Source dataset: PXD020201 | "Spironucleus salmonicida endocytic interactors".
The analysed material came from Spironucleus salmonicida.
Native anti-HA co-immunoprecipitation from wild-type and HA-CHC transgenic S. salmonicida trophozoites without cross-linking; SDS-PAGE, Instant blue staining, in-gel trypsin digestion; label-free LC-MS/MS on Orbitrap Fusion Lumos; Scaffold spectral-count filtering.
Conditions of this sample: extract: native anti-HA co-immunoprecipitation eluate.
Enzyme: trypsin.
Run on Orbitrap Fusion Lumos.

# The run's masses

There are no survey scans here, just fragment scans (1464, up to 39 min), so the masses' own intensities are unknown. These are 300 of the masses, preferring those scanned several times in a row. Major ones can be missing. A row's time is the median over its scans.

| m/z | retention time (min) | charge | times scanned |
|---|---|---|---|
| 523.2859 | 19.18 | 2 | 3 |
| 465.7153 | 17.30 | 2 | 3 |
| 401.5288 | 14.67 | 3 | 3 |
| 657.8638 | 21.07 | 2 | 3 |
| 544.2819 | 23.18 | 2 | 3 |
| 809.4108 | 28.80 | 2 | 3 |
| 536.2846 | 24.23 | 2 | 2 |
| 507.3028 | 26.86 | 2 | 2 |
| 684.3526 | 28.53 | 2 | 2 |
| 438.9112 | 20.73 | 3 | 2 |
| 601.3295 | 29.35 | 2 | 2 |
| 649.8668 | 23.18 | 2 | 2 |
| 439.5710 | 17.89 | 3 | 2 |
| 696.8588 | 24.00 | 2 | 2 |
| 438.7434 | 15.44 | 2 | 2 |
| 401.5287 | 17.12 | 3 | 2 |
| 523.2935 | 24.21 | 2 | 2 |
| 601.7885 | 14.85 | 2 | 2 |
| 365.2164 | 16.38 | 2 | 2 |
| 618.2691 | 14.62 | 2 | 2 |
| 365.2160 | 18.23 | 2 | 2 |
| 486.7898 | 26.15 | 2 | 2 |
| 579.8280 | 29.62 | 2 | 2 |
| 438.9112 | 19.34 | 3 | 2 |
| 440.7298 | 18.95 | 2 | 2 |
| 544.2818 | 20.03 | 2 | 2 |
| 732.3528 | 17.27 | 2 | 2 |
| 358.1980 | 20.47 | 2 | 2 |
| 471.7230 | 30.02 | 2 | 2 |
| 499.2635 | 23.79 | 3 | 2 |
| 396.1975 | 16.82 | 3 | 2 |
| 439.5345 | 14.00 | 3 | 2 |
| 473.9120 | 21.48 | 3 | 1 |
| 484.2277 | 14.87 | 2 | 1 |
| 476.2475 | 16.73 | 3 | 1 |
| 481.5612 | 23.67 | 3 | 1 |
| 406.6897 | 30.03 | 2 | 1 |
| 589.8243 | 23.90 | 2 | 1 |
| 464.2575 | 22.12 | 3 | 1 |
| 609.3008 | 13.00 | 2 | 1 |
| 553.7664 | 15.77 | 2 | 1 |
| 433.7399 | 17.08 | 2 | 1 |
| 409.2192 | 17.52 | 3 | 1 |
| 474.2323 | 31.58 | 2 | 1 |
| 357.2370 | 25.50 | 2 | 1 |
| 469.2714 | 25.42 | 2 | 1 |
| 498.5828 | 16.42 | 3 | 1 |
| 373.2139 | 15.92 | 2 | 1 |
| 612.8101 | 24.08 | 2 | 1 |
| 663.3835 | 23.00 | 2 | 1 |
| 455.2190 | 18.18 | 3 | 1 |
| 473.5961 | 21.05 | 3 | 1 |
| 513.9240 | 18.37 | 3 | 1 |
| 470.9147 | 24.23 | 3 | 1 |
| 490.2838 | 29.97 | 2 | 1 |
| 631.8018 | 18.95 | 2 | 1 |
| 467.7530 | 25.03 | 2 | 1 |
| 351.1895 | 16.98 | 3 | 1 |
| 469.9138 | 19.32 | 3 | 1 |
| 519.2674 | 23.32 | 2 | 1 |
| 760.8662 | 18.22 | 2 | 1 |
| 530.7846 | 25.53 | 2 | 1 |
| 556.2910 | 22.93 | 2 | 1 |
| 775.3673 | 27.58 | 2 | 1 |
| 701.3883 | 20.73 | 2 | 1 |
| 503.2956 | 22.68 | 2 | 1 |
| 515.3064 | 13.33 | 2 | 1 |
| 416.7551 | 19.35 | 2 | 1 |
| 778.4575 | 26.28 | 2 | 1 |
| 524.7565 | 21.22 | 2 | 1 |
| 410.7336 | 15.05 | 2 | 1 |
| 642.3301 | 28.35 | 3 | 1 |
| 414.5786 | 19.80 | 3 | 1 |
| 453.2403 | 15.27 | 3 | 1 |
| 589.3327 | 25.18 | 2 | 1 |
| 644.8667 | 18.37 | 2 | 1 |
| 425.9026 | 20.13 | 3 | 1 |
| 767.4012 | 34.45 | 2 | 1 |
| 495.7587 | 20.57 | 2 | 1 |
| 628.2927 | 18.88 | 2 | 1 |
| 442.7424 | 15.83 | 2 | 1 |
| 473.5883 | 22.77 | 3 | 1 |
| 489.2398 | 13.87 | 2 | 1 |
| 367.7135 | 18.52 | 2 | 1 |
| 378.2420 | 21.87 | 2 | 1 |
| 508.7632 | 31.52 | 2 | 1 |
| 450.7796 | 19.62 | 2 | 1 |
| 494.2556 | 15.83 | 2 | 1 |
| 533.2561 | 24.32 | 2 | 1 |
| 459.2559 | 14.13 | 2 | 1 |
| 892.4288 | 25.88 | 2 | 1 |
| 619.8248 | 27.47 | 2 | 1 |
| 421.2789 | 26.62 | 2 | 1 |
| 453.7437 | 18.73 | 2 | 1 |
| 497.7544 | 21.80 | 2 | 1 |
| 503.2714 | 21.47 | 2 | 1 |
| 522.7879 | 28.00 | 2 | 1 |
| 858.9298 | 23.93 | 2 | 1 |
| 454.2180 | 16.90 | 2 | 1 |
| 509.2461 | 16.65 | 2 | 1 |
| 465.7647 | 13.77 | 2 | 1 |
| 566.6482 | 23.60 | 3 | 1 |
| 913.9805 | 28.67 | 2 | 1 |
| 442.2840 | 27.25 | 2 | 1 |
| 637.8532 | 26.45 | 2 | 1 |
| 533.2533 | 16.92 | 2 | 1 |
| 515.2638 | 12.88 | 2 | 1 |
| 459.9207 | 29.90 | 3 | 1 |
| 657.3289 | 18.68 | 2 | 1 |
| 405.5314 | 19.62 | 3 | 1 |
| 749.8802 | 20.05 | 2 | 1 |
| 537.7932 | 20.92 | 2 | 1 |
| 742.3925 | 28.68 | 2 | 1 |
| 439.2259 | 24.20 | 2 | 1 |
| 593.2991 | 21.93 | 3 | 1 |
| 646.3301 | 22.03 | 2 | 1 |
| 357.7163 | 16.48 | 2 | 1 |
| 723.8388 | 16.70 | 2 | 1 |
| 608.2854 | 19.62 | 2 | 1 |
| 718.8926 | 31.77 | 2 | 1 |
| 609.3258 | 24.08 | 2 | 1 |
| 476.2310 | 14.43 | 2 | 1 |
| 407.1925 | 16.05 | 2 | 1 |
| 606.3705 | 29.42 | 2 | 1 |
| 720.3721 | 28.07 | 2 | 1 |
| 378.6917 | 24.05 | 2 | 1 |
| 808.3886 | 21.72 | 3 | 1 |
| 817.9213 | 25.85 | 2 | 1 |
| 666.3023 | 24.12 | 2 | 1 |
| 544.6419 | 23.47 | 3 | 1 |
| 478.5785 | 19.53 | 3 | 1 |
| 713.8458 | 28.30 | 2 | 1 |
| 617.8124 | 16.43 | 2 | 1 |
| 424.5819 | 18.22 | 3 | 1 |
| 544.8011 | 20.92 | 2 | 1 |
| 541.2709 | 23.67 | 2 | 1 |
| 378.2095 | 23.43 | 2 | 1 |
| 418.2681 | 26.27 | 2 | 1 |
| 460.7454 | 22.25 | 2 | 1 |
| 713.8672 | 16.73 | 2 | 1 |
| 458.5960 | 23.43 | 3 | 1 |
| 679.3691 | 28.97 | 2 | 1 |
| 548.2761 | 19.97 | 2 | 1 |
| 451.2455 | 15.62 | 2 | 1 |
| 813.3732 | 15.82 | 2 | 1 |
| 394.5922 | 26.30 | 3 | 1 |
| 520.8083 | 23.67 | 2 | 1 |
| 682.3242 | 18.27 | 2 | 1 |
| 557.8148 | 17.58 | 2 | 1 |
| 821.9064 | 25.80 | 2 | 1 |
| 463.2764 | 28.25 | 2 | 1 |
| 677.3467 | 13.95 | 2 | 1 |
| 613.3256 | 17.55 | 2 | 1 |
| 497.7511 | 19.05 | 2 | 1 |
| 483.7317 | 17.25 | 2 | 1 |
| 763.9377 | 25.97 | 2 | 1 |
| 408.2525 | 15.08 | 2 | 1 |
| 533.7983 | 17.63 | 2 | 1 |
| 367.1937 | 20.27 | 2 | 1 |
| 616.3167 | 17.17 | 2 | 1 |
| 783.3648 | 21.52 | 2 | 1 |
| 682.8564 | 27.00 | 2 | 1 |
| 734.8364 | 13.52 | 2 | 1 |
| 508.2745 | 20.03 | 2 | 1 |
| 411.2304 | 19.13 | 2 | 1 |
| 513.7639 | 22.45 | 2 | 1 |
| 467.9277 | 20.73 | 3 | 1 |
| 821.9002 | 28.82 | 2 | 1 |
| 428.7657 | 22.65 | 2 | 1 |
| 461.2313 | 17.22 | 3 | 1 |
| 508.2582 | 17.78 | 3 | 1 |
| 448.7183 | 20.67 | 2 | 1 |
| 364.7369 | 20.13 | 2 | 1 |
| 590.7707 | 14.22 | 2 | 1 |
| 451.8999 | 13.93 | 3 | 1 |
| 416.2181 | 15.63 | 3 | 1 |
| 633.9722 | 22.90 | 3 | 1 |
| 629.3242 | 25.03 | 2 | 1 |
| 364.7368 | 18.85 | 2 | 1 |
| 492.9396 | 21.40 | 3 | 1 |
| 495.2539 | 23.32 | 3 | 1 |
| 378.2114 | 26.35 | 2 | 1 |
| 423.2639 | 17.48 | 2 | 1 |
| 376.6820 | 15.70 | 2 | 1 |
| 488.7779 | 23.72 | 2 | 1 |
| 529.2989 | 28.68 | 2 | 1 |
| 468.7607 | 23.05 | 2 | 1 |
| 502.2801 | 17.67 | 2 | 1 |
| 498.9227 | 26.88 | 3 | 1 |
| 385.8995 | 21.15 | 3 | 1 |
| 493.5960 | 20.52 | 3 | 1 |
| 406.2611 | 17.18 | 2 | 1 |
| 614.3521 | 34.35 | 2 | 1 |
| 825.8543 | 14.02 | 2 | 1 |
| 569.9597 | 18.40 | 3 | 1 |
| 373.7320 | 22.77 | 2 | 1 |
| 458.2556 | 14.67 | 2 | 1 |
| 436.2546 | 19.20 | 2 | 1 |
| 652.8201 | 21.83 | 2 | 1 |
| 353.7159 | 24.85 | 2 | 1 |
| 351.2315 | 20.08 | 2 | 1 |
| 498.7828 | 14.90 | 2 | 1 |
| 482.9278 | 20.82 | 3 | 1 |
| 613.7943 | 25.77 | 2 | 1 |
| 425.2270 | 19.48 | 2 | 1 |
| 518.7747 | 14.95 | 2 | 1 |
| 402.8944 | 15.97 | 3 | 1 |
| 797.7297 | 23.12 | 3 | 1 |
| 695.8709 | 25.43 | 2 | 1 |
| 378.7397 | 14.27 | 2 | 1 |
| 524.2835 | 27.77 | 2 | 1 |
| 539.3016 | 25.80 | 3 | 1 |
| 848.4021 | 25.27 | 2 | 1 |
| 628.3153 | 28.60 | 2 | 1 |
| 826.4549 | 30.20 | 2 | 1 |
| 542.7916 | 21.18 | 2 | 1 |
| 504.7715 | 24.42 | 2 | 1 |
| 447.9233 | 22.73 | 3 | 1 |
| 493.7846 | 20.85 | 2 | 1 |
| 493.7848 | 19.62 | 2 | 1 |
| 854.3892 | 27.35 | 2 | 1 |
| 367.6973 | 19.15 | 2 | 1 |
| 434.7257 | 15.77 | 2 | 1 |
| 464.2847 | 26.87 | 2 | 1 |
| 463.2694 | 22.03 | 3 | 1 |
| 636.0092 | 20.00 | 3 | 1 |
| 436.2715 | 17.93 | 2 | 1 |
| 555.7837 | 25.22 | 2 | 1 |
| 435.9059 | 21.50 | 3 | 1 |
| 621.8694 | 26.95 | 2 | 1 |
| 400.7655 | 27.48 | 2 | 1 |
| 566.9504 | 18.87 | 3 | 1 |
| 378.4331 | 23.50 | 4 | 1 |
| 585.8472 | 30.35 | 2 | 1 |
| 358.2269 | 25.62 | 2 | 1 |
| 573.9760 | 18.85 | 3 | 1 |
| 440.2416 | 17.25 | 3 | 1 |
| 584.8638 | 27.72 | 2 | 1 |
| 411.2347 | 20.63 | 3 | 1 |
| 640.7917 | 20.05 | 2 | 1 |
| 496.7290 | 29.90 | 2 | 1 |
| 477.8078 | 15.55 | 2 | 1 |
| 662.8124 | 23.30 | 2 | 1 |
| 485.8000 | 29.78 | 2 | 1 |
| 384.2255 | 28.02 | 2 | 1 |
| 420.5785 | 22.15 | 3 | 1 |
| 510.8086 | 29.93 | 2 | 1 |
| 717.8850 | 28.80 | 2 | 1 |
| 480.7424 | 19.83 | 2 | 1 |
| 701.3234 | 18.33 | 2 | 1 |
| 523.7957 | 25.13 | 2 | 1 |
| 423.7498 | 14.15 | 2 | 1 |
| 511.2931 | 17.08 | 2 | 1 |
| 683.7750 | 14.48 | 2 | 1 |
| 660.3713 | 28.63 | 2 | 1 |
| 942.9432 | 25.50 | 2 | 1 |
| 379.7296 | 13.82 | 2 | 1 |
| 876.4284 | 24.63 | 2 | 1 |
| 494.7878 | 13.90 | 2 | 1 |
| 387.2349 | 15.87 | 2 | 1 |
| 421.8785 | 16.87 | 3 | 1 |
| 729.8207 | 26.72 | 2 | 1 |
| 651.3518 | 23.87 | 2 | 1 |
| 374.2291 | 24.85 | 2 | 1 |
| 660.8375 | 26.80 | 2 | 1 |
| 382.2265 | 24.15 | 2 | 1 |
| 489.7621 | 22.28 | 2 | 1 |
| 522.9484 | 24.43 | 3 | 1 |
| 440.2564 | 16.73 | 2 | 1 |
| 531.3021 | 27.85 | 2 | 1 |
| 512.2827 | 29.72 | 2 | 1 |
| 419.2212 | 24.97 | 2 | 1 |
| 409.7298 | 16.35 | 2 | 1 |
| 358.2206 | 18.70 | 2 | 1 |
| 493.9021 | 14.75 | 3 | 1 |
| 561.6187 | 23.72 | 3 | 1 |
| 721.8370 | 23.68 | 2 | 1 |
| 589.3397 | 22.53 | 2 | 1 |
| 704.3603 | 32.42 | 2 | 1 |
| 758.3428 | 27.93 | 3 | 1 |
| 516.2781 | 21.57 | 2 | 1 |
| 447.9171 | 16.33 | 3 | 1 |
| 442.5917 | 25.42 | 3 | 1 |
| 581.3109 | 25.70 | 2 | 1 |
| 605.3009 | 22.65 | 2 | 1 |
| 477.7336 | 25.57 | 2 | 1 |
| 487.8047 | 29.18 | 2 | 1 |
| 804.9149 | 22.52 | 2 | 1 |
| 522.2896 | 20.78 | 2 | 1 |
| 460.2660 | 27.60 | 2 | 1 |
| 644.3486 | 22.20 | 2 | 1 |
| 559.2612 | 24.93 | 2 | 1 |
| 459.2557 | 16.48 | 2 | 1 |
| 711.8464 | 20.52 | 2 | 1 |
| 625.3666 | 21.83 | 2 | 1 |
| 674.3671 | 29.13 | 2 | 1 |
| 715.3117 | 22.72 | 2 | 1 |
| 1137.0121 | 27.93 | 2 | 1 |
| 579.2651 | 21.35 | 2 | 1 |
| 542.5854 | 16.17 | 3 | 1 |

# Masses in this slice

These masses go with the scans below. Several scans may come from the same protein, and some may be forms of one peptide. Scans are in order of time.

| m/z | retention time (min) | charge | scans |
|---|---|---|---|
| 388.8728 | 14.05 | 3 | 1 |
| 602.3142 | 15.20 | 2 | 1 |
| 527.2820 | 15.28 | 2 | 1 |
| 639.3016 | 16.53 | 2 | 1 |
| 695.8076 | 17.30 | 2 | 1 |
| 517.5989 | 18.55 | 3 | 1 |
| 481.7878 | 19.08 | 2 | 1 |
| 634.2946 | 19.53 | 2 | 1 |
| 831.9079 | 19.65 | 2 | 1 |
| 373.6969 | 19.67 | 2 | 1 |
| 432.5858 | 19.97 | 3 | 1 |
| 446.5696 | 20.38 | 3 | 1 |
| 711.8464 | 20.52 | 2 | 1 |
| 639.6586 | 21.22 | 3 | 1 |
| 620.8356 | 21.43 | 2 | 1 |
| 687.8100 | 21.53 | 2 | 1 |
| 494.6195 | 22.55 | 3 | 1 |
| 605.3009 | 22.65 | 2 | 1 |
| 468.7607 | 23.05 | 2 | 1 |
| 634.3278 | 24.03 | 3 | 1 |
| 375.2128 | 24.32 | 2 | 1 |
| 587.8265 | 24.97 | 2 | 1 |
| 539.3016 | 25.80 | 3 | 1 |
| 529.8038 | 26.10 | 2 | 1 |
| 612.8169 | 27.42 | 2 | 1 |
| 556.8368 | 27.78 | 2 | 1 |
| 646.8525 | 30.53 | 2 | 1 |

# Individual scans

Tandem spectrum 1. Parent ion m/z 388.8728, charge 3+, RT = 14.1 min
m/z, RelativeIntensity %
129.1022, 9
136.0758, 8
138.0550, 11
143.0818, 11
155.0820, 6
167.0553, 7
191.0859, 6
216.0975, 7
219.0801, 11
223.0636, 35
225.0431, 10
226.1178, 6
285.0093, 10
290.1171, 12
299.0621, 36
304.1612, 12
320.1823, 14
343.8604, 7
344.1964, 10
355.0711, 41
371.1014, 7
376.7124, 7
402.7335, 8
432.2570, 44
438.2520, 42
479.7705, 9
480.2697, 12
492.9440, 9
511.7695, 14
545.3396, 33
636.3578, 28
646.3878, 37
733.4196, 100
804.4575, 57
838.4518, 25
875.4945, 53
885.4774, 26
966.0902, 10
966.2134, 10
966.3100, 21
Peak labels: y2 +ER = 304.1612, y3 +K = 432.2570, y4 +L = 545.3396, y5 +T = 646.3878, y6 +S = 733.4196, y7 +A = 804.4575, y7(2+) = 402.7335, y8 +A = 875.4945, y8(2+) = 438.2520, y9(2+) +M[Oxidation] = 511.7695, b2 +AA = 143.0818, b3 +M[Oxidation] = 290.1171, y9-CH4SO(2+) = 479.7705, b3-CH4SO = 226.1178, internal-AM[Oxidation]-CO = 191.0859, internal-AM[Oxidation] = 219.0801
Proposed sequence: AAM[Oxidation]AASTLKER (prob. 0.99)
Source protein: Intraflagellar transport protein 56 (SS50377_15403, V6LJJ6)

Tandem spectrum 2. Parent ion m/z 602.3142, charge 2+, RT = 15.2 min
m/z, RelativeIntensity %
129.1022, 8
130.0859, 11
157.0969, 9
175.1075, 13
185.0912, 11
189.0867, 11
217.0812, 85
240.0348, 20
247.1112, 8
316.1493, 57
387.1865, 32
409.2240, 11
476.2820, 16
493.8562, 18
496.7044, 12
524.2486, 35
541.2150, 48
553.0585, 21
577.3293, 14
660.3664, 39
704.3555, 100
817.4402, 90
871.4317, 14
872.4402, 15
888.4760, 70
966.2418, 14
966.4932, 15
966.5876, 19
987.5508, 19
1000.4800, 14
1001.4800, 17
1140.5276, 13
Peak labels: y6 = 704.3555, y7 +I = 817.4402, y7(2+) = 409.2240, y8 +A = 888.4760, y9 +V = 987.5508, b2 +SE = 217.0812, b3 +V = 316.1493, b4 +A = 387.1865, y1-H2O = 129.1022, y1-NH3 = 130.0859, a2 = 189.0867
Proposed sequence: SEVAIGEENKK (prob. 0.90)
Source protein: CTP synthase (SS50377_16920, V6LHT4)

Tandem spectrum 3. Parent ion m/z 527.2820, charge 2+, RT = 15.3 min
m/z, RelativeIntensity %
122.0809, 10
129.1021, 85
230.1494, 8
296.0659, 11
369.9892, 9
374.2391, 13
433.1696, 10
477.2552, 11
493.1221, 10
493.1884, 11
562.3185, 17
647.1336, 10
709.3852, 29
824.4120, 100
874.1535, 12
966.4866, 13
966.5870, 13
Peak labels: y3 +VQK = 374.2391, y5 +TS = 562.3185, y6 +F = 709.3852, y7 +D = 824.4120, b2 +TK = 230.1494, y1-H2O = 129.1021
Proposed sequence: TKDFTSVQK (prob. 0.99)
Source protein: Kinase, NAK (SS50377_16937, V6LG59)

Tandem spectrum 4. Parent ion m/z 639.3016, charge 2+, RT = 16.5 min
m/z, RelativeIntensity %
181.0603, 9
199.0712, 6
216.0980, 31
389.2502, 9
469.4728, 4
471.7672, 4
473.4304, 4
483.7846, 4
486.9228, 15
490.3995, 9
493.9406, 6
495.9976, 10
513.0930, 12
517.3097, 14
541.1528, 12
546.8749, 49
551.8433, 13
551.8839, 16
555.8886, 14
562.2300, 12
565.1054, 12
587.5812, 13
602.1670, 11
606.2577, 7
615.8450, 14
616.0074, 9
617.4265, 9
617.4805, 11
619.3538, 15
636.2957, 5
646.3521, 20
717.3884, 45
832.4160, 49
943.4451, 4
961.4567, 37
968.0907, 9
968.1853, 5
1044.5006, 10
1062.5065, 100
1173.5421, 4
Peak labels: y3 +TLR = 389.2502, y4 +Q = 517.3097, y5 +E = 646.3521, y6 +A = 717.3884, y7 +D = 832.4160, y8 +E = 961.4567, y9 +T = 1062.5065, b2 +SQ = 216.0980, y8-H2O = 943.4451, y9-H2O = 1044.5006, y10-NH3 = 1173.5421, b2-NH3 = 199.0712
Proposed sequence: SQTEDAEQTLR (prob. 0.99)
Source protein: Dynein intermediate chain (SS50377_16096, V6LHR7)

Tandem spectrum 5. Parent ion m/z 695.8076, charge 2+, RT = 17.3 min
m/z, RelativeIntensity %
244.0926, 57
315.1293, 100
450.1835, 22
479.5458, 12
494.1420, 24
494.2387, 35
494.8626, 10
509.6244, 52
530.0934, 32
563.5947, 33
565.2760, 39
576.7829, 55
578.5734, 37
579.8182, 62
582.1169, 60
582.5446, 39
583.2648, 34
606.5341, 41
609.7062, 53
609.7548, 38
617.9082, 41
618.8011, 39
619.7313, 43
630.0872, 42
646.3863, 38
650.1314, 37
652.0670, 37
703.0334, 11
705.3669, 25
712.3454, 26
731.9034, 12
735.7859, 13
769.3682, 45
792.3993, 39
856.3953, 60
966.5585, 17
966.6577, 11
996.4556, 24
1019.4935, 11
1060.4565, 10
Peak labels: y4 = 494.2387, y5 +A = 565.2760, y6 +F = 712.3454, y7 +G = 769.3682, y8 +S = 856.3953, y10 +GM[Oxidation] = 1060.4565, y7-CH4SO = 705.3669, y8-CH4SO = 792.3993, y10-CH4SO = 996.4556
Proposed sequence: VGSSGM[Oxidation]SGFATM[Oxidation]AR (prob. 0.90)
Source protein: RNA helicase (SS50377_13787, V6LNF4)

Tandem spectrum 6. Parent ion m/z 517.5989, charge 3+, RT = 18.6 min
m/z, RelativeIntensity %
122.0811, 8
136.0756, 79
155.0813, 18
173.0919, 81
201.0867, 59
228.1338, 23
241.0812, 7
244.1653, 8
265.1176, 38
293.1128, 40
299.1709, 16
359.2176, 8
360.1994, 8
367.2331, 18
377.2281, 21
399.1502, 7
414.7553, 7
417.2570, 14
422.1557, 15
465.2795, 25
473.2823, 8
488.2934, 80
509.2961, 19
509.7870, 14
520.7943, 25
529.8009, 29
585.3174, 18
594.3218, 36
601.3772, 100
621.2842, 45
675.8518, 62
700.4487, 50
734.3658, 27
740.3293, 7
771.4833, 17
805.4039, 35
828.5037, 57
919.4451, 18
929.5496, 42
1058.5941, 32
Peak labels: y3 +NRK = 417.2570, y4 +A = 488.2934, y5 +I = 601.3772, y6 +V = 700.4487, y7 +A = 771.4833, y8 +G = 828.5037, y8(2+) = 414.7553, y9 +T = 929.5496, y9(2+) = 465.2795, y10 +E = 1058.5941, y10(2+) = 529.8009, y11(2+) +E = 594.3218, y12(2+) +Y = 675.8518, b2 +AE = 201.0867, y10-H2O(2+) = 520.7943, y11-H2O(2+) = 585.3174, a2 = 173.0919, internal-GAV = 228.1338, internal-EY-CO = 265.1176, internal-EY = 293.1128, internal-IAN = 299.1709, internal-EYE = 422.1557, immonium Y = 136.0756
Proposed sequence: AEYEETGAVIANRK (prob. 0.99)
Source protein: Actin (SS50377_15845, V6LIA4)

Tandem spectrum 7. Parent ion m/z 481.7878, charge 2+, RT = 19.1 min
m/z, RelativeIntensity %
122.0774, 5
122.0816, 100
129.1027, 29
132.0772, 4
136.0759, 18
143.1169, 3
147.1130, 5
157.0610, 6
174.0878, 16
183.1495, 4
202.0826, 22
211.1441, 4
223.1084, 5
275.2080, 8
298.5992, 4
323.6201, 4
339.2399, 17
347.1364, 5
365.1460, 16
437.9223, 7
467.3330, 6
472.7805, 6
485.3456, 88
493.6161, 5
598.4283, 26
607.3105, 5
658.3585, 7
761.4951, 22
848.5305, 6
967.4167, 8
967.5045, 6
Peak labels: y1 +K = 147.1130, y2 +K = 275.2080, y4 +PI = 485.3456, y5 +I = 598.4283, y6 +Y = 761.4951, y7 +S = 848.5305, b2 +NS = 202.0826, b3 +Y = 365.1460, y1-H2O = 129.1027, y4-H2O = 467.3330, b3-H2O = 347.1364, a2 = 174.0878, prec-H2O(2+) = 472.7805, internal-IP-CO = 183.1495, internal-IP = 211.1441, internal-PIK = 339.2399, immonium Y = 136.0759
Proposed sequence: NSYIPIKK (prob. 0.99)
Source protein: Heat shock protein 70 (SS50377_23526, A0A9P8RYE9)

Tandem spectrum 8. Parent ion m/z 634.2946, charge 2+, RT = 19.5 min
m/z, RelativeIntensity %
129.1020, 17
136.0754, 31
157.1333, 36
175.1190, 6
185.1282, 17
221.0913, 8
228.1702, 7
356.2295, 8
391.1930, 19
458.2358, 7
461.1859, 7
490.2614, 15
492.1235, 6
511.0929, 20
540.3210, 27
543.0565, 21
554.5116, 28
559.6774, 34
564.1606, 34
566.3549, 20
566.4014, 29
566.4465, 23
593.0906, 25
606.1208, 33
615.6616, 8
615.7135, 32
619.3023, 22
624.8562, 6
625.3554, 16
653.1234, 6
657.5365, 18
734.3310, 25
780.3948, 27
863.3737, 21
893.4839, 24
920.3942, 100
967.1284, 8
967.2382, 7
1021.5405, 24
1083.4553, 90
Peak labels: y1 +R = 175.1190, y3 +SE = 391.1930, y4 +V = 490.2614, y5 +E = 619.3023, y6 +D = 734.3310, y7 +E = 863.3737, y8 +G = 920.3942, y9 +Y = 1083.4553, b2 +AI = 185.1282, a2 = 157.1333, internal-YG = 221.0913, immonium Y = 136.0754
Proposed sequence: AIYGEDEVSER (prob. 0.99)
Source protein: CTP synthase (SS50377_16920, V6LHT4)

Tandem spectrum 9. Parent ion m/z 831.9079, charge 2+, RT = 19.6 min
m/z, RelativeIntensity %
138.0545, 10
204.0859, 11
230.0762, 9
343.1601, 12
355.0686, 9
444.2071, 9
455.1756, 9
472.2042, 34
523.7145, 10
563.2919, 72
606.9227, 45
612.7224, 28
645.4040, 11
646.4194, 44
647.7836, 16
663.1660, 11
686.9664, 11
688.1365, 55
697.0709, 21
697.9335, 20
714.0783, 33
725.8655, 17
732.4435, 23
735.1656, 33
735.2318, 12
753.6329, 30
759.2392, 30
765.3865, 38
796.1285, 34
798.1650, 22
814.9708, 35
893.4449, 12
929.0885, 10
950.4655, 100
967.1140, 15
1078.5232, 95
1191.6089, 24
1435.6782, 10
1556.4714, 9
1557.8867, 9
Peak labels: y4 = 563.2919, y6 +TT = 765.3865, y7 +Q = 893.4449, y8 +G = 950.4655, y9 +Q = 1078.5232, y10 +I = 1191.6089, y12 +DE = 1435.6782, b3 +IND = 343.1601, b4 +E = 472.2042, b4-NH3 = 455.1756, a4 = 444.2071
Proposed sequence: INDEIQGQTTPQYR (prob. 0.99)
Source protein: Kinase, NAK (SS50377_16937, V6LG59)

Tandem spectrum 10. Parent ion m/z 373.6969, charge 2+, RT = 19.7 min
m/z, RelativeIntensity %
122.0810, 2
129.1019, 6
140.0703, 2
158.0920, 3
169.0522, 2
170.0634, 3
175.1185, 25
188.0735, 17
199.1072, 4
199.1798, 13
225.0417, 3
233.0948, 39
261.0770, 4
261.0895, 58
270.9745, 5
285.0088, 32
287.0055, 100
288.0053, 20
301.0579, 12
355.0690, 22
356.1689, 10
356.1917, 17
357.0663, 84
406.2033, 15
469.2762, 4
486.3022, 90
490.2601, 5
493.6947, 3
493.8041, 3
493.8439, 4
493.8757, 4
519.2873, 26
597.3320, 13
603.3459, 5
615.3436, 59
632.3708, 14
Peak labels: nothing assigned
Proposed sequence: unidentified

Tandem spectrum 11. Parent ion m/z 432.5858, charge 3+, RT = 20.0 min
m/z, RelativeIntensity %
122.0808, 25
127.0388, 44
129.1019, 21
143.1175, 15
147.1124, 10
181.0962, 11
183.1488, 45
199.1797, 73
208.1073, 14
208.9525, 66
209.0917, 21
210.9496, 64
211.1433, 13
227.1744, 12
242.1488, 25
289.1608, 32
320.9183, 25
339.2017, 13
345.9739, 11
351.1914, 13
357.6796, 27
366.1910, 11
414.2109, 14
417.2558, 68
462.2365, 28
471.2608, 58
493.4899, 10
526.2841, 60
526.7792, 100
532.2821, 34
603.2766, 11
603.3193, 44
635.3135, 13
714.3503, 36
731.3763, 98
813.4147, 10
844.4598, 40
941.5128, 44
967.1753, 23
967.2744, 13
Peak labels: y1 +K = 147.1124, y3 +NR = 417.2558, y4 +D = 532.2821, y5 +A = 603.3193, y6 +Q = 731.3763, y6(2+) = 366.1910, y7 +I = 844.4598, y8 +P = 941.5128, y8(2+) = 471.2608, b2 +LL = 227.1744, y1-H2O = 129.1019, y6-NH3 = 714.3503, y6-NH3(2+) = 357.6796, y9-H2O(2+) = 526.2841, y9-NH3(2+) = 526.7792, a2 = 199.1797, internal-PI-CO = 183.1488, internal-PI = 211.1433, internal-LQ = 242.1488, internal-LQP = 339.2017
Proposed sequence: LLQPIQADNRK (prob. 0.99)
Source protein: Uncharacterized protein (SS50377_18925, V6LLK9)

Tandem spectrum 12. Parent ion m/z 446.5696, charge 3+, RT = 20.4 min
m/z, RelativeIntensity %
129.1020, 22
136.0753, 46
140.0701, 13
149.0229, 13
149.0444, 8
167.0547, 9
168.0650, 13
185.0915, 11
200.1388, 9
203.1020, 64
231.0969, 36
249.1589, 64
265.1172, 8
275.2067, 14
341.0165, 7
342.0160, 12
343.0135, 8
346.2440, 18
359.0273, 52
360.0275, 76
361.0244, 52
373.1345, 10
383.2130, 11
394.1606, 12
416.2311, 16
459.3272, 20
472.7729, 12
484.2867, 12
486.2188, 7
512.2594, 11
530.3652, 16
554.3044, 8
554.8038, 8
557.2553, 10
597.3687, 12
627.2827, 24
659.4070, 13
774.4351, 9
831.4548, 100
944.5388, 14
Peak labels: y2 +KK = 275.2067, y3 +A = 346.2440, y4 +L = 459.3272, y5 +A = 530.3652, y6 +E = 659.4070, y7 +D = 774.4351, y8 +G = 831.4548, y8(2+) = 416.2311, y9 +I = 944.5388, y9(2+) = 472.7729, y10(2+) +Y = 554.3044, b2 +TE = 231.0969, b3 +Y = 394.1606, y1-H2O = 129.1020, a2 = 203.1020, internal-AK = 200.1388, internal-GDEA = 373.1345, immonium Y = 136.0753, y10(2+) iso1 = 554.8038
Proposed sequence: TEYIGDEALAKK (prob. 0.99)
Source protein: Actin (SS50377_15845, V6LIA4)

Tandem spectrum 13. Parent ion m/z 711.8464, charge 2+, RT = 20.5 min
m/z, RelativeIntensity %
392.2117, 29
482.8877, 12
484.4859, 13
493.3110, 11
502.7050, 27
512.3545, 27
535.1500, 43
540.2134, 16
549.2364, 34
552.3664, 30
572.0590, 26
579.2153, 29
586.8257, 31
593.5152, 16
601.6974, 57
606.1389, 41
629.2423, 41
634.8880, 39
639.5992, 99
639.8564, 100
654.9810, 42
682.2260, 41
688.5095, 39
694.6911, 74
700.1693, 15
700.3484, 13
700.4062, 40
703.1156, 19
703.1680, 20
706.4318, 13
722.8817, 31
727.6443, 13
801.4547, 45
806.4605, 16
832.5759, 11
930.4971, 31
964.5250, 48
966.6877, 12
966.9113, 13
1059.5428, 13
Against scan 6, this peptide measures about 128.10 Da lighter. Moved by the same mass: scan 6's y8 to 700.4062 (y7 here), y9 to 801.4547 (y8 here), y10 to 930.4971 (y9 here).
Peak labels: y7 = 700.4062, y8 +T = 801.4547, y9 +E = 930.4971, y10 +E = 1059.5428
Proposed sequence: AEYEETGAVIANR (prob. 0.90)
Source protein: Actin (SS50377_15845, V6LIA4)

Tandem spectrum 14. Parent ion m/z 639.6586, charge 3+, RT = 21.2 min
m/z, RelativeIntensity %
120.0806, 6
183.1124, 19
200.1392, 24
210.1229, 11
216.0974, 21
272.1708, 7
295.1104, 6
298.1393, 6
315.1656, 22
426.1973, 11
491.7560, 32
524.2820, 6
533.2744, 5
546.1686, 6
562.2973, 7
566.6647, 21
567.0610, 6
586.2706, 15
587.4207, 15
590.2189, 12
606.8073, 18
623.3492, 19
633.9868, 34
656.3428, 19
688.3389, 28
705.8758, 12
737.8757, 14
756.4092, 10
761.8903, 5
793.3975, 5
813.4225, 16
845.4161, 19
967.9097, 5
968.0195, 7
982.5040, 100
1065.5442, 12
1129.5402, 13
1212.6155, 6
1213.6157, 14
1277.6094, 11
Peak labels: y2 +PR = 272.1708, y6 = 756.4092, y8 +PE = 982.5040, y8(2+) = 491.7560, y9 +M[Oxidation] = 1129.5402, y11(2+) +VF = 688.3389, y12(2+) +V = 737.8757, y14(2+) +SQ = 845.4161, b3 +QVS = 315.1656, y9-CH4SO = 1065.5442, y10-CH4SO = 1212.6155, y11-CH4SO(2+) = 656.3428, y12-CH4SO(2+) = 705.8758, y13-NH3(2+) = 793.3975, y14-CH4SO(2+) = 813.4225, b2-H2O = 210.1229, b3-NH3 = 298.1393, b4-NH3 = 426.1973, b5-H2O = 524.2820, b6-H2O = 623.3492, a2 = 200.1392, prec-NH3(3+) = 633.9868, internal-SQ = 216.0974, internal-FM[Oxidation] = 295.1104, immonium F = 120.0806
Proposed sequence: QVSQVVFM[Oxidation]PEQNKNPR (prob. 0.99)
Source protein: Dynein intermediate chain (SS50377_16096, V6LHR7)

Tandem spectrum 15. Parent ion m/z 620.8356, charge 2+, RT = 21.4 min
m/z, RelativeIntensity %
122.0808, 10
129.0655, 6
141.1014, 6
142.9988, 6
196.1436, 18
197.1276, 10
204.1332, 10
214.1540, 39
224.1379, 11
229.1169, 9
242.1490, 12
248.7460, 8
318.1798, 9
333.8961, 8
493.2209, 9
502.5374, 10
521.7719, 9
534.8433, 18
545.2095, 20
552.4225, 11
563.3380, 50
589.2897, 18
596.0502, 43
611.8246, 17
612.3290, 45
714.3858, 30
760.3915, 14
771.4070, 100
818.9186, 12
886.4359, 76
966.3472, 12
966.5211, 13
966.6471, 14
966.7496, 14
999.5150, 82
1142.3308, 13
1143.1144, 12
Peak labels: y6 = 714.3858, y7 +G = 771.4070, y8 +D = 886.4359, y9 +I = 999.5150, b2 +QI = 242.1490, b2-H2O = 224.1379, a2 = 214.1540, prec-H2O(2+) = 611.8246, internal-ID = 229.1169
Proposed sequence: QIIDGPSQNLR (prob. 0.90)
Source protein: NADPH--hemoprotein reductase (SS50377_11507, V6LUK4)

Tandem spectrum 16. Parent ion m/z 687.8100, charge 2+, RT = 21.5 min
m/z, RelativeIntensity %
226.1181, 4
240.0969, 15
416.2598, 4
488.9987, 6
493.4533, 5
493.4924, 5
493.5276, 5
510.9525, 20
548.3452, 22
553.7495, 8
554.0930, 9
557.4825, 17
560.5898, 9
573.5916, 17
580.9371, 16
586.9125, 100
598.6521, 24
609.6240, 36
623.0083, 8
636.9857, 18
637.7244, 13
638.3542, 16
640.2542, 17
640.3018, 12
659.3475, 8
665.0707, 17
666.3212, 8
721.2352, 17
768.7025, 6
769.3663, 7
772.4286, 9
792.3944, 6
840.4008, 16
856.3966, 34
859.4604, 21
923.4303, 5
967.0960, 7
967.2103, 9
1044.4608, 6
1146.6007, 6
Compared with scan 5, the neutral mass is about 16.00 Da lighter. The peaks in common include scan 5's y7 and y8. Shifted by that mass: scan 5's y10 to 1044.4608.
Peak labels: y7 = 769.3663, y8 +S = 856.3966, y10 +GM = 1044.4608, y8-CH4SO = 792.3944, b3-H2O = 226.1181
Proposed sequence: VGSSGMSGFATM[Oxidation]AR (prob. 0.55)
Source protein: RNA helicase (SS50377_13787, V6LNF4), if the peptide is right

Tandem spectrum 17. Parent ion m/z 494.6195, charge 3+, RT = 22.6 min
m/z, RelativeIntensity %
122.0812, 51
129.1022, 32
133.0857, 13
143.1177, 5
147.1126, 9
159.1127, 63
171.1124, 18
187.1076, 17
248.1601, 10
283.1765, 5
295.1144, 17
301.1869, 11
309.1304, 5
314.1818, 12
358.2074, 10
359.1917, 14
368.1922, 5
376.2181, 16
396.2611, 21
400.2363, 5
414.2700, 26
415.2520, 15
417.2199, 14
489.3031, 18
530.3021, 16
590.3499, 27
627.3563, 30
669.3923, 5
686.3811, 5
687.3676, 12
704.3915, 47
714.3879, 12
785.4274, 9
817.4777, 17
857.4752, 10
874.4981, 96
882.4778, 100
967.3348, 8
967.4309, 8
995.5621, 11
Peak labels: y3 +QNR = 417.2199, y4 +L = 530.3021, y5 +P = 627.3563, y5(2+) = 314.1818, y6 +S = 714.3879, y7 +A = 785.4274, y8 +P = 882.4778, y9 +L = 995.5621, b2 +SV = 187.1076, b4 +AT = 359.1917, b8-NH3(2+) = 376.2181, a2 = 159.1127, internal-ATK-H2O = 283.1765, internal-ATK = 301.1869, internal-ATKL = 414.2700
Proposed sequence: SVATKLPASPLQNR (prob. 0.99)
Source protein: Intraflagellar transport protein 56 (SS50377_15403, V6LJJ6)

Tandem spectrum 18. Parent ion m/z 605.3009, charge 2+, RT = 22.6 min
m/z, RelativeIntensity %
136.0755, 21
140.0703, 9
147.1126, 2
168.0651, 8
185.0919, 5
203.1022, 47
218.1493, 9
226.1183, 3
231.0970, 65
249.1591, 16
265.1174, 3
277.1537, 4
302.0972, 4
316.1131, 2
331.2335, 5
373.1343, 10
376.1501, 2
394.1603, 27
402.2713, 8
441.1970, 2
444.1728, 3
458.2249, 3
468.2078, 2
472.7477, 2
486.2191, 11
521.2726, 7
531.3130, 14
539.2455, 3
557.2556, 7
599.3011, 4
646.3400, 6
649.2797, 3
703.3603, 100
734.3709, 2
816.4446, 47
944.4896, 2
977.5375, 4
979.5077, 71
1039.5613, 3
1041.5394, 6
Against scan 12, this peptide measures about 128.10 Da lighter. The peaks in common include scan 12's b2 and b3. Shifted by that mass: scan 12's y2 to 147.1126 (y1 here), y3 to 218.1493 (y2 here), y4 to 331.2335 (y3 here), y5 to 402.2713 (y4 here), y6 to 531.3130 (y5 here).
Peak labels: y1 +K = 147.1126, y2 +A = 218.1493, y3 +L = 331.2335, y4 +A = 402.2713, y5 +E = 531.3130, y6 +D = 646.3400, y7 +G = 703.3603, y8 +I = 816.4446, y9 +Y = 979.5077, b2 +TE = 231.0970, b3 +Y = 394.1603, b3-H2O = 376.1501, a2 = 203.1022, internal-YI-CO = 249.1591, internal-YI = 277.1537, internal-GDE = 302.0972, internal-DEA = 316.1131, internal-GDEA = 373.1343, immonium Y = 136.0755
Proposed sequence: TEYIGDEALAK (prob. 0.99)
Source protein: Actin (SS50377_15845, V6LIA4)

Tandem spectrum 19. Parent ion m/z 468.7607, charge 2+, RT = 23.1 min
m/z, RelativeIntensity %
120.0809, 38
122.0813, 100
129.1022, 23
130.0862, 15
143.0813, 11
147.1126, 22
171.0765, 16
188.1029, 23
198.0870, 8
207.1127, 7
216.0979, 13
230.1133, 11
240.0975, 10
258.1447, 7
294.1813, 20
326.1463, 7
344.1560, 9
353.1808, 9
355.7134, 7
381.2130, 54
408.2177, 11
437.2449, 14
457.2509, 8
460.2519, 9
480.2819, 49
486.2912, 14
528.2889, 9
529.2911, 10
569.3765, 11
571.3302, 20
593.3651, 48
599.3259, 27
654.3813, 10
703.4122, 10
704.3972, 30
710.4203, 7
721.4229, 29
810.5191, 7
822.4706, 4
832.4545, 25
Peak labels: y1 +K = 147.1126, y2 +F = 294.1813, y3 +S = 381.2130, y4 +V = 480.2819, y5 +I = 593.3651, y6 +Q = 721.4229, y7 +T = 822.4706, b2 +NT = 216.0979, b3 +Q = 344.1560, y1-H2O = 129.1022, y1-NH3 = 130.0862, y6-H2O = 703.4122, y6-NH3 = 704.3972, b2-H2O = 198.0870, b3-H2O = 326.1463, a2 = 188.1029, prec-NH3(2+) = 460.2519, internal-TQ = 230.1133, immonium F = 120.0809
Proposed sequence: NTQIVSFK (prob. 0.99)
Source protein: Tubulin--tyrosine ligase-like protein 5 (SS50377_14897, V6LL13)

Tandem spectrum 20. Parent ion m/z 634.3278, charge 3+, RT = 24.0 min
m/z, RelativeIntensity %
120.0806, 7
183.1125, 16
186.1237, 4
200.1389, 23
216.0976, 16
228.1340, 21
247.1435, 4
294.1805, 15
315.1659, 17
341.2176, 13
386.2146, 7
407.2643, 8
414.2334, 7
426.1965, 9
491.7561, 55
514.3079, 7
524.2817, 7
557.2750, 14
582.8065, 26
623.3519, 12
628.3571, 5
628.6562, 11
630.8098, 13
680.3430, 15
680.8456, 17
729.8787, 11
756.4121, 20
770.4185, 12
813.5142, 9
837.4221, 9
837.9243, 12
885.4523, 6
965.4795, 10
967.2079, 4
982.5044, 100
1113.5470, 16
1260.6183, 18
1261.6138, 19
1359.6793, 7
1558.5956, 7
Against scan 14, the neutral mass is about 15.99 Da lighter. Shared peaks include that scan's b3, y6, y8 and y8(2+). Moved by the same mass, divided by the ion's charge: scan 14's y9 to 1113.5470, y11(2+) to 680.3430, y12(2+) to 729.8787, y14(2+) to 837.4221.
Peak labels: y3 +NPR = 386.2146, y4 +K = 514.3079, y5 +N = 628.3571, y6 +Q = 756.4121, y7 +E = 885.4523, y8 +P = 982.5044, y8(2+) = 491.7561, y9 +M = 1113.5470, y9(2+) = 557.2750, y10 +F = 1260.6183, y10(2+) = 630.8098, y11 +V = 1359.6793, y11(2+) = 680.3430, y12(2+) +V = 729.8787, y14(2+) +SQ = 837.4221, b2 +QV = 228.1340, b3 +S = 315.1659, y8-NH3 = 965.4795, b4-NH3 = 426.1965, b5-H2O = 524.2817, b6-H2O = 623.3519, b7-H2O = 770.4185, a2 = 200.1389, prec-NH3(3+) = 628.6562, internal-SQ = 216.0976, internal-VF = 247.1435, internal-VSQV = 414.2334, immonium F = 120.0806, y11(2+) iso1 = 680.8456, y14(2+) iso1 = 837.9243, y10 iso1 = 1261.6138
Proposed sequence: QVSQVVFMPEQNKNPR (prob. 0.99)
Source protein: Dynein intermediate chain (SS50377_16096, V6LHR7)

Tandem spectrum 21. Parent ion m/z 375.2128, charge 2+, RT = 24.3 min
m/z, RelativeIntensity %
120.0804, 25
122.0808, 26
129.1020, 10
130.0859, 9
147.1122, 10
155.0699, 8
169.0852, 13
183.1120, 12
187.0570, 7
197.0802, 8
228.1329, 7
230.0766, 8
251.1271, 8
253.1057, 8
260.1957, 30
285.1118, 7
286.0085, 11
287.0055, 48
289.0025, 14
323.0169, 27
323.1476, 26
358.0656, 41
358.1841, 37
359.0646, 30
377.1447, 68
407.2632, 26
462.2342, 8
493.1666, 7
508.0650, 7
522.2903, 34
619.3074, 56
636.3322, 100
Peak labels: nothing assigned
Proposed sequence: unknown

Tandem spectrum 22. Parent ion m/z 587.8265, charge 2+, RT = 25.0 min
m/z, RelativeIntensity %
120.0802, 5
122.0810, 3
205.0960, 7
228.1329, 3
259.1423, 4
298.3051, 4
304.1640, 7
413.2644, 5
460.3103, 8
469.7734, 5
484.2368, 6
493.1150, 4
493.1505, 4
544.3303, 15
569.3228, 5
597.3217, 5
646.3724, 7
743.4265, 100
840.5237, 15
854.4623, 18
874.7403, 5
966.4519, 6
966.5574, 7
Peak labels: y4 = 460.3103, y6 +GE = 646.3724, y7 +P = 743.4265, b2 +FG = 205.0960, b3 +V = 304.1640, y8-NH3 = 854.4623, internal-VQ = 228.1329, internal-PGETV = 484.2368, internal-PGETVI = 597.3217, immonium F = 120.0802
Proposed sequence: FGVQPGETVIK (prob. 0.95)
Source protein: Kinase, NAK (SS50377_16937, V6LG59)

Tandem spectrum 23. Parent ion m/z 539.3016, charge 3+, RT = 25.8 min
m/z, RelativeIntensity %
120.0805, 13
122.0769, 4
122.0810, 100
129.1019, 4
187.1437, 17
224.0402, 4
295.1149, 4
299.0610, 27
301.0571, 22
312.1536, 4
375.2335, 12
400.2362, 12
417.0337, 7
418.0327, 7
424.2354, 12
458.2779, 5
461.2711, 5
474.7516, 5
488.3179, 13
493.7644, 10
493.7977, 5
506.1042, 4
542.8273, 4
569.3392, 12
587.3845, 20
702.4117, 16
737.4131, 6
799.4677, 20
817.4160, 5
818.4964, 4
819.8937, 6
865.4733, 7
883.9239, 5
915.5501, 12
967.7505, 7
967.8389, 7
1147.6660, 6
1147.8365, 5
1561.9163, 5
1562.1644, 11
Peak labels: y3 +VTR = 375.2335, y4 +L = 488.3179, y5 +V = 587.3845, y6 +D = 702.4117, y7 +P = 799.4677, y7(2+) = 400.2362, b5 = 569.3392, b7 +M[Oxidation]T = 817.4160, internal-PDV = 312.1536
Proposed sequence: LRELGM[Oxidation]TPDVLVTR (prob. 0.90)
Source protein: CTP synthase (SS50377_16920, V6LHT4)

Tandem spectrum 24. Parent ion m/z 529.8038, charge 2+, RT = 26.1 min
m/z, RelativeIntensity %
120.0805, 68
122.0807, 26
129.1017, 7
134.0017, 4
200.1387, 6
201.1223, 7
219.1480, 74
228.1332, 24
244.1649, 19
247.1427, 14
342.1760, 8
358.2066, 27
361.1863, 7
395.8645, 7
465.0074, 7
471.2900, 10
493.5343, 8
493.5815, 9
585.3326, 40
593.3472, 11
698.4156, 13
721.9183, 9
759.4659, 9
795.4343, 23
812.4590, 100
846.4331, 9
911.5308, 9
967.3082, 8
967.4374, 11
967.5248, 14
Peak labels: y2 +PK = 244.1649, y3 +N = 358.2066, y4 +I = 471.2900, y5 +N = 585.3326, y6 +L = 698.4156, y7 +N = 812.4590, y8 +V = 911.5308, b2 +FV = 247.1427, b3 +N = 361.1863, y1-H2O = 129.1017, y7-NH3 = 795.4343, a2 = 219.1480, internal-NL-CO = 200.1387, internal-NL = 228.1332, internal-NLN = 342.1760, immonium F = 120.0805
Proposed sequence: FVNLNINPK (prob. 0.99)
Source protein: Uncharacterized protein (SS50377_13508, V6LZY7)

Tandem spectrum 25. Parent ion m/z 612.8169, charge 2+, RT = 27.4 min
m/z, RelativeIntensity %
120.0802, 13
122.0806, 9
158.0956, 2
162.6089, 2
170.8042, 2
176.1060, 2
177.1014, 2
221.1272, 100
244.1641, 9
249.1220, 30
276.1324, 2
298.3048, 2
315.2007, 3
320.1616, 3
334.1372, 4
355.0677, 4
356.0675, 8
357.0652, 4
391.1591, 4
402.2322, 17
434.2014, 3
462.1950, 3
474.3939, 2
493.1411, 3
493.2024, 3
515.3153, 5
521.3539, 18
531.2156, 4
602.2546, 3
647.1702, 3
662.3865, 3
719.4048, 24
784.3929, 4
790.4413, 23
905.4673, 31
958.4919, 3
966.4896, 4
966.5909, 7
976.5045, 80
Peak labels: y2 +PK = 244.1641, y3 +A = 315.2007, y4 +S = 402.2322, y5 +I = 515.3153, y6 +F = 662.3865, y7 +G = 719.4048, y8 +A = 790.4413, y9 +D = 905.4673, y10 +A = 976.5045, b2 +TF = 249.1220, b3 +A = 320.1616, y10-H2O = 958.4919, a2 = 221.1272, internal-AGF = 276.1324, internal-FAD = 334.1372, internal-DAGF = 391.1591, immonium F = 120.0802
Proposed sequence: TFADAGFISAPK (prob. 0.99)
Source protein: Tubulin--tyrosine ligase-like protein 5 (SS50377_14897, V6LL13)

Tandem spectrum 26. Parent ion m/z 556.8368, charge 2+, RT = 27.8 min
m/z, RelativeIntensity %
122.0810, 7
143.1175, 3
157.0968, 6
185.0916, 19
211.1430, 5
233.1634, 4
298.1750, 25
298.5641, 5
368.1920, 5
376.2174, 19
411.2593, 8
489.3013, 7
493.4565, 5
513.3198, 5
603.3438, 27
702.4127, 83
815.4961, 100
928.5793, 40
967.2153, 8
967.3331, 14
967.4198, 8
Peak labels: y4 = 376.2174, y5 +L = 489.3013, y6 +N = 603.3438, y7 +V = 702.4127, y8 +L = 815.4961, y9 +I = 928.5793, y10(2+) +P = 513.3198, b2 +SP = 185.0916, b3 +I = 298.1750, b4 +L = 411.2593, a2 = 157.0968, internal-PI = 211.1430
Proposed sequence: SPILVNLSAAK (prob. 0.99)
Source protein: RNA helicase (SS50377_13787, V6LNF4)

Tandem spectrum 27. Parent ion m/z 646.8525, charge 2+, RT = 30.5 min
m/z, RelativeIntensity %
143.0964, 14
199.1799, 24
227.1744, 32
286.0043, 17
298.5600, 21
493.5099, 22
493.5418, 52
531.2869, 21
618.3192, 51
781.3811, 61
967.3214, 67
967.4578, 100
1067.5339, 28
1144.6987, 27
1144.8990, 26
Peak labels: y5 = 531.2869, y6 +S = 618.3192, y7 +Y = 781.3811, y8 +W = 967.4578, b2 +LL = 227.1744, a2 = 199.1799
Proposed sequence: LLVWYSGPTTR (prob. 0.99)
Source protein: Tubulin--tyrosine ligase-like protein 5 (SS50377_14897, V6LL13)

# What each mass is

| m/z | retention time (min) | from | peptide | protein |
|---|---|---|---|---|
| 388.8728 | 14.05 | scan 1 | AAM[Oxidation]AASTLKER | Intraflagellar transport protein 56 (V6LJJ6) |
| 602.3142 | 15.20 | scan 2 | SEVAIGEENKK | CTP synthase (V6LHT4) |
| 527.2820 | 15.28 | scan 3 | TKDFTSVQK | Kinase, NAK (V6LG59) |
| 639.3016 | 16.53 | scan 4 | SQTEDAEQTLR | Dynein intermediate chain (V6LHR7) |
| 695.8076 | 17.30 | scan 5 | VGSSGM[Oxidation]SGFATM[Oxidation]AR | RNA helicase (V6LNF4) |
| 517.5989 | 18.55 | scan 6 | AEYEETGAVIANRK | Actin (V6LIA4) |
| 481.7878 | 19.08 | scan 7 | NSYIPIKK | Heat shock protein 70 (A0A9P8RYE9) |
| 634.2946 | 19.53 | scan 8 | AIYGEDEVSER | CTP synthase (V6LHT4) |
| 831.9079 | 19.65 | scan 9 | INDEIQGQTTPQYR | Kinase, NAK (V6LG59) |
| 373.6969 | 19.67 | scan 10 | unknown | - |
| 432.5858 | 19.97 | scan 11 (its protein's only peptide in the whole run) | LLQPIQADNRK | Uncharacterized protein (V6LLK9) (rests on one peptide) |
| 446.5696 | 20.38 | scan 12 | TEYIGDEALAKK | Actin (V6LIA4) |
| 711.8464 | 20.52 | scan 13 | AEYEETGAVIANR | Actin (V6LIA4) |
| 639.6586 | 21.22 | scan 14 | QVSQVVFM[Oxidation]PEQNKNPR | Dynein intermediate chain (V6LHR7) |
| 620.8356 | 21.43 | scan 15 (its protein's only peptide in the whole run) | QIIDGPSQNLR | NADPH--hemoprotein reductase (V6LUK4) (rests on one peptide) |
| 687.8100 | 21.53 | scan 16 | VGSSGMSGFATM[Oxidation]AR (uncertain) | RNA helicase (V6LNF4), if the peptide is right |
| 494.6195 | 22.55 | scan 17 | SVATKLPASPLQNR | Intraflagellar transport protein 56 (V6LJJ6) |
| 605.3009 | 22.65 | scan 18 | TEYIGDEALAK | Actin (V6LIA4) |
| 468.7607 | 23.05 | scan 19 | NTQIVSFK | Tubulin--tyrosine ligase-like protein 5 (V6LL13) |
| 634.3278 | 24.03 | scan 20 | QVSQVVFMPEQNKNPR | Dynein intermediate chain (V6LHR7) |
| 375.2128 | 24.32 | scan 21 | unknown | - |
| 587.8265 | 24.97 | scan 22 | FGVQPGETVIK | Kinase, NAK (V6LG59) |
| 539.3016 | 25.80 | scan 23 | LRELGM[Oxidation]TPDVLVTR | CTP synthase (V6LHT4) |
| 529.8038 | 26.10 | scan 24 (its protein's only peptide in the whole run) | FVNLNINPK | Uncharacterized protein (V6LZY7) (rests on one peptide) |
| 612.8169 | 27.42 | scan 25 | TFADAGFISAPK | Tubulin--tyrosine ligase-like protein 5 (V6LL13) |
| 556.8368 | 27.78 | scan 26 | SPILVNLSAAK | RNA helicase (V6LNF4) |
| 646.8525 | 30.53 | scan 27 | LLVWYSGPTTR | Tubulin--tyrosine ligase-like protein 5 (V6LL13) |

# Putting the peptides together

- Scans 1 and 17: 2 peptides of Intraflagellar transport protein 56 (SS50377_15403, V6LJJ6). These scans cover residues 115-128 and 507-517 of its 530 residues.
- Scans 2, 8 and 23: 3 peptides of CTP synthase (SS50377_16920, V6LHT4). These scans cover residues 196-220 and 444-454 of its 526 residues.
- Scans 3, 9 and 22: 3 peptides of Kinase, NAK (SS50377_16937, V6LG59). These scans cover residues 183-196 and 286-305 of its 503 residues.
- Scans 4, 14 and 20: 2 peptides of Dynein intermediate chain (SS50377_16096, V6LHR7). These scans cover residues 78-88 and 155-170 of its 548 residues.
- Scans 5 and 26: 2 peptides of RNA helicase (SS50377_13787, V6LNF4). These scans cover residues 192-202 and 459-472 of its 508 residues. Scan 16 may belong here too.
- Scans 6, 12, 13 and 18: 4 peptides of Actin (SS50377_15845, V6LIA4). These scans cover residues 52-63 and 361-374 of its 376 residues.
- Scans 19, 25 and 27: 3 peptides of Tubulin--tyrosine ligase-like protein 5 (SS50377_14897, V6LL13). These scans cover residues 28-35, 55-65 and 70-81 of its 534 residues.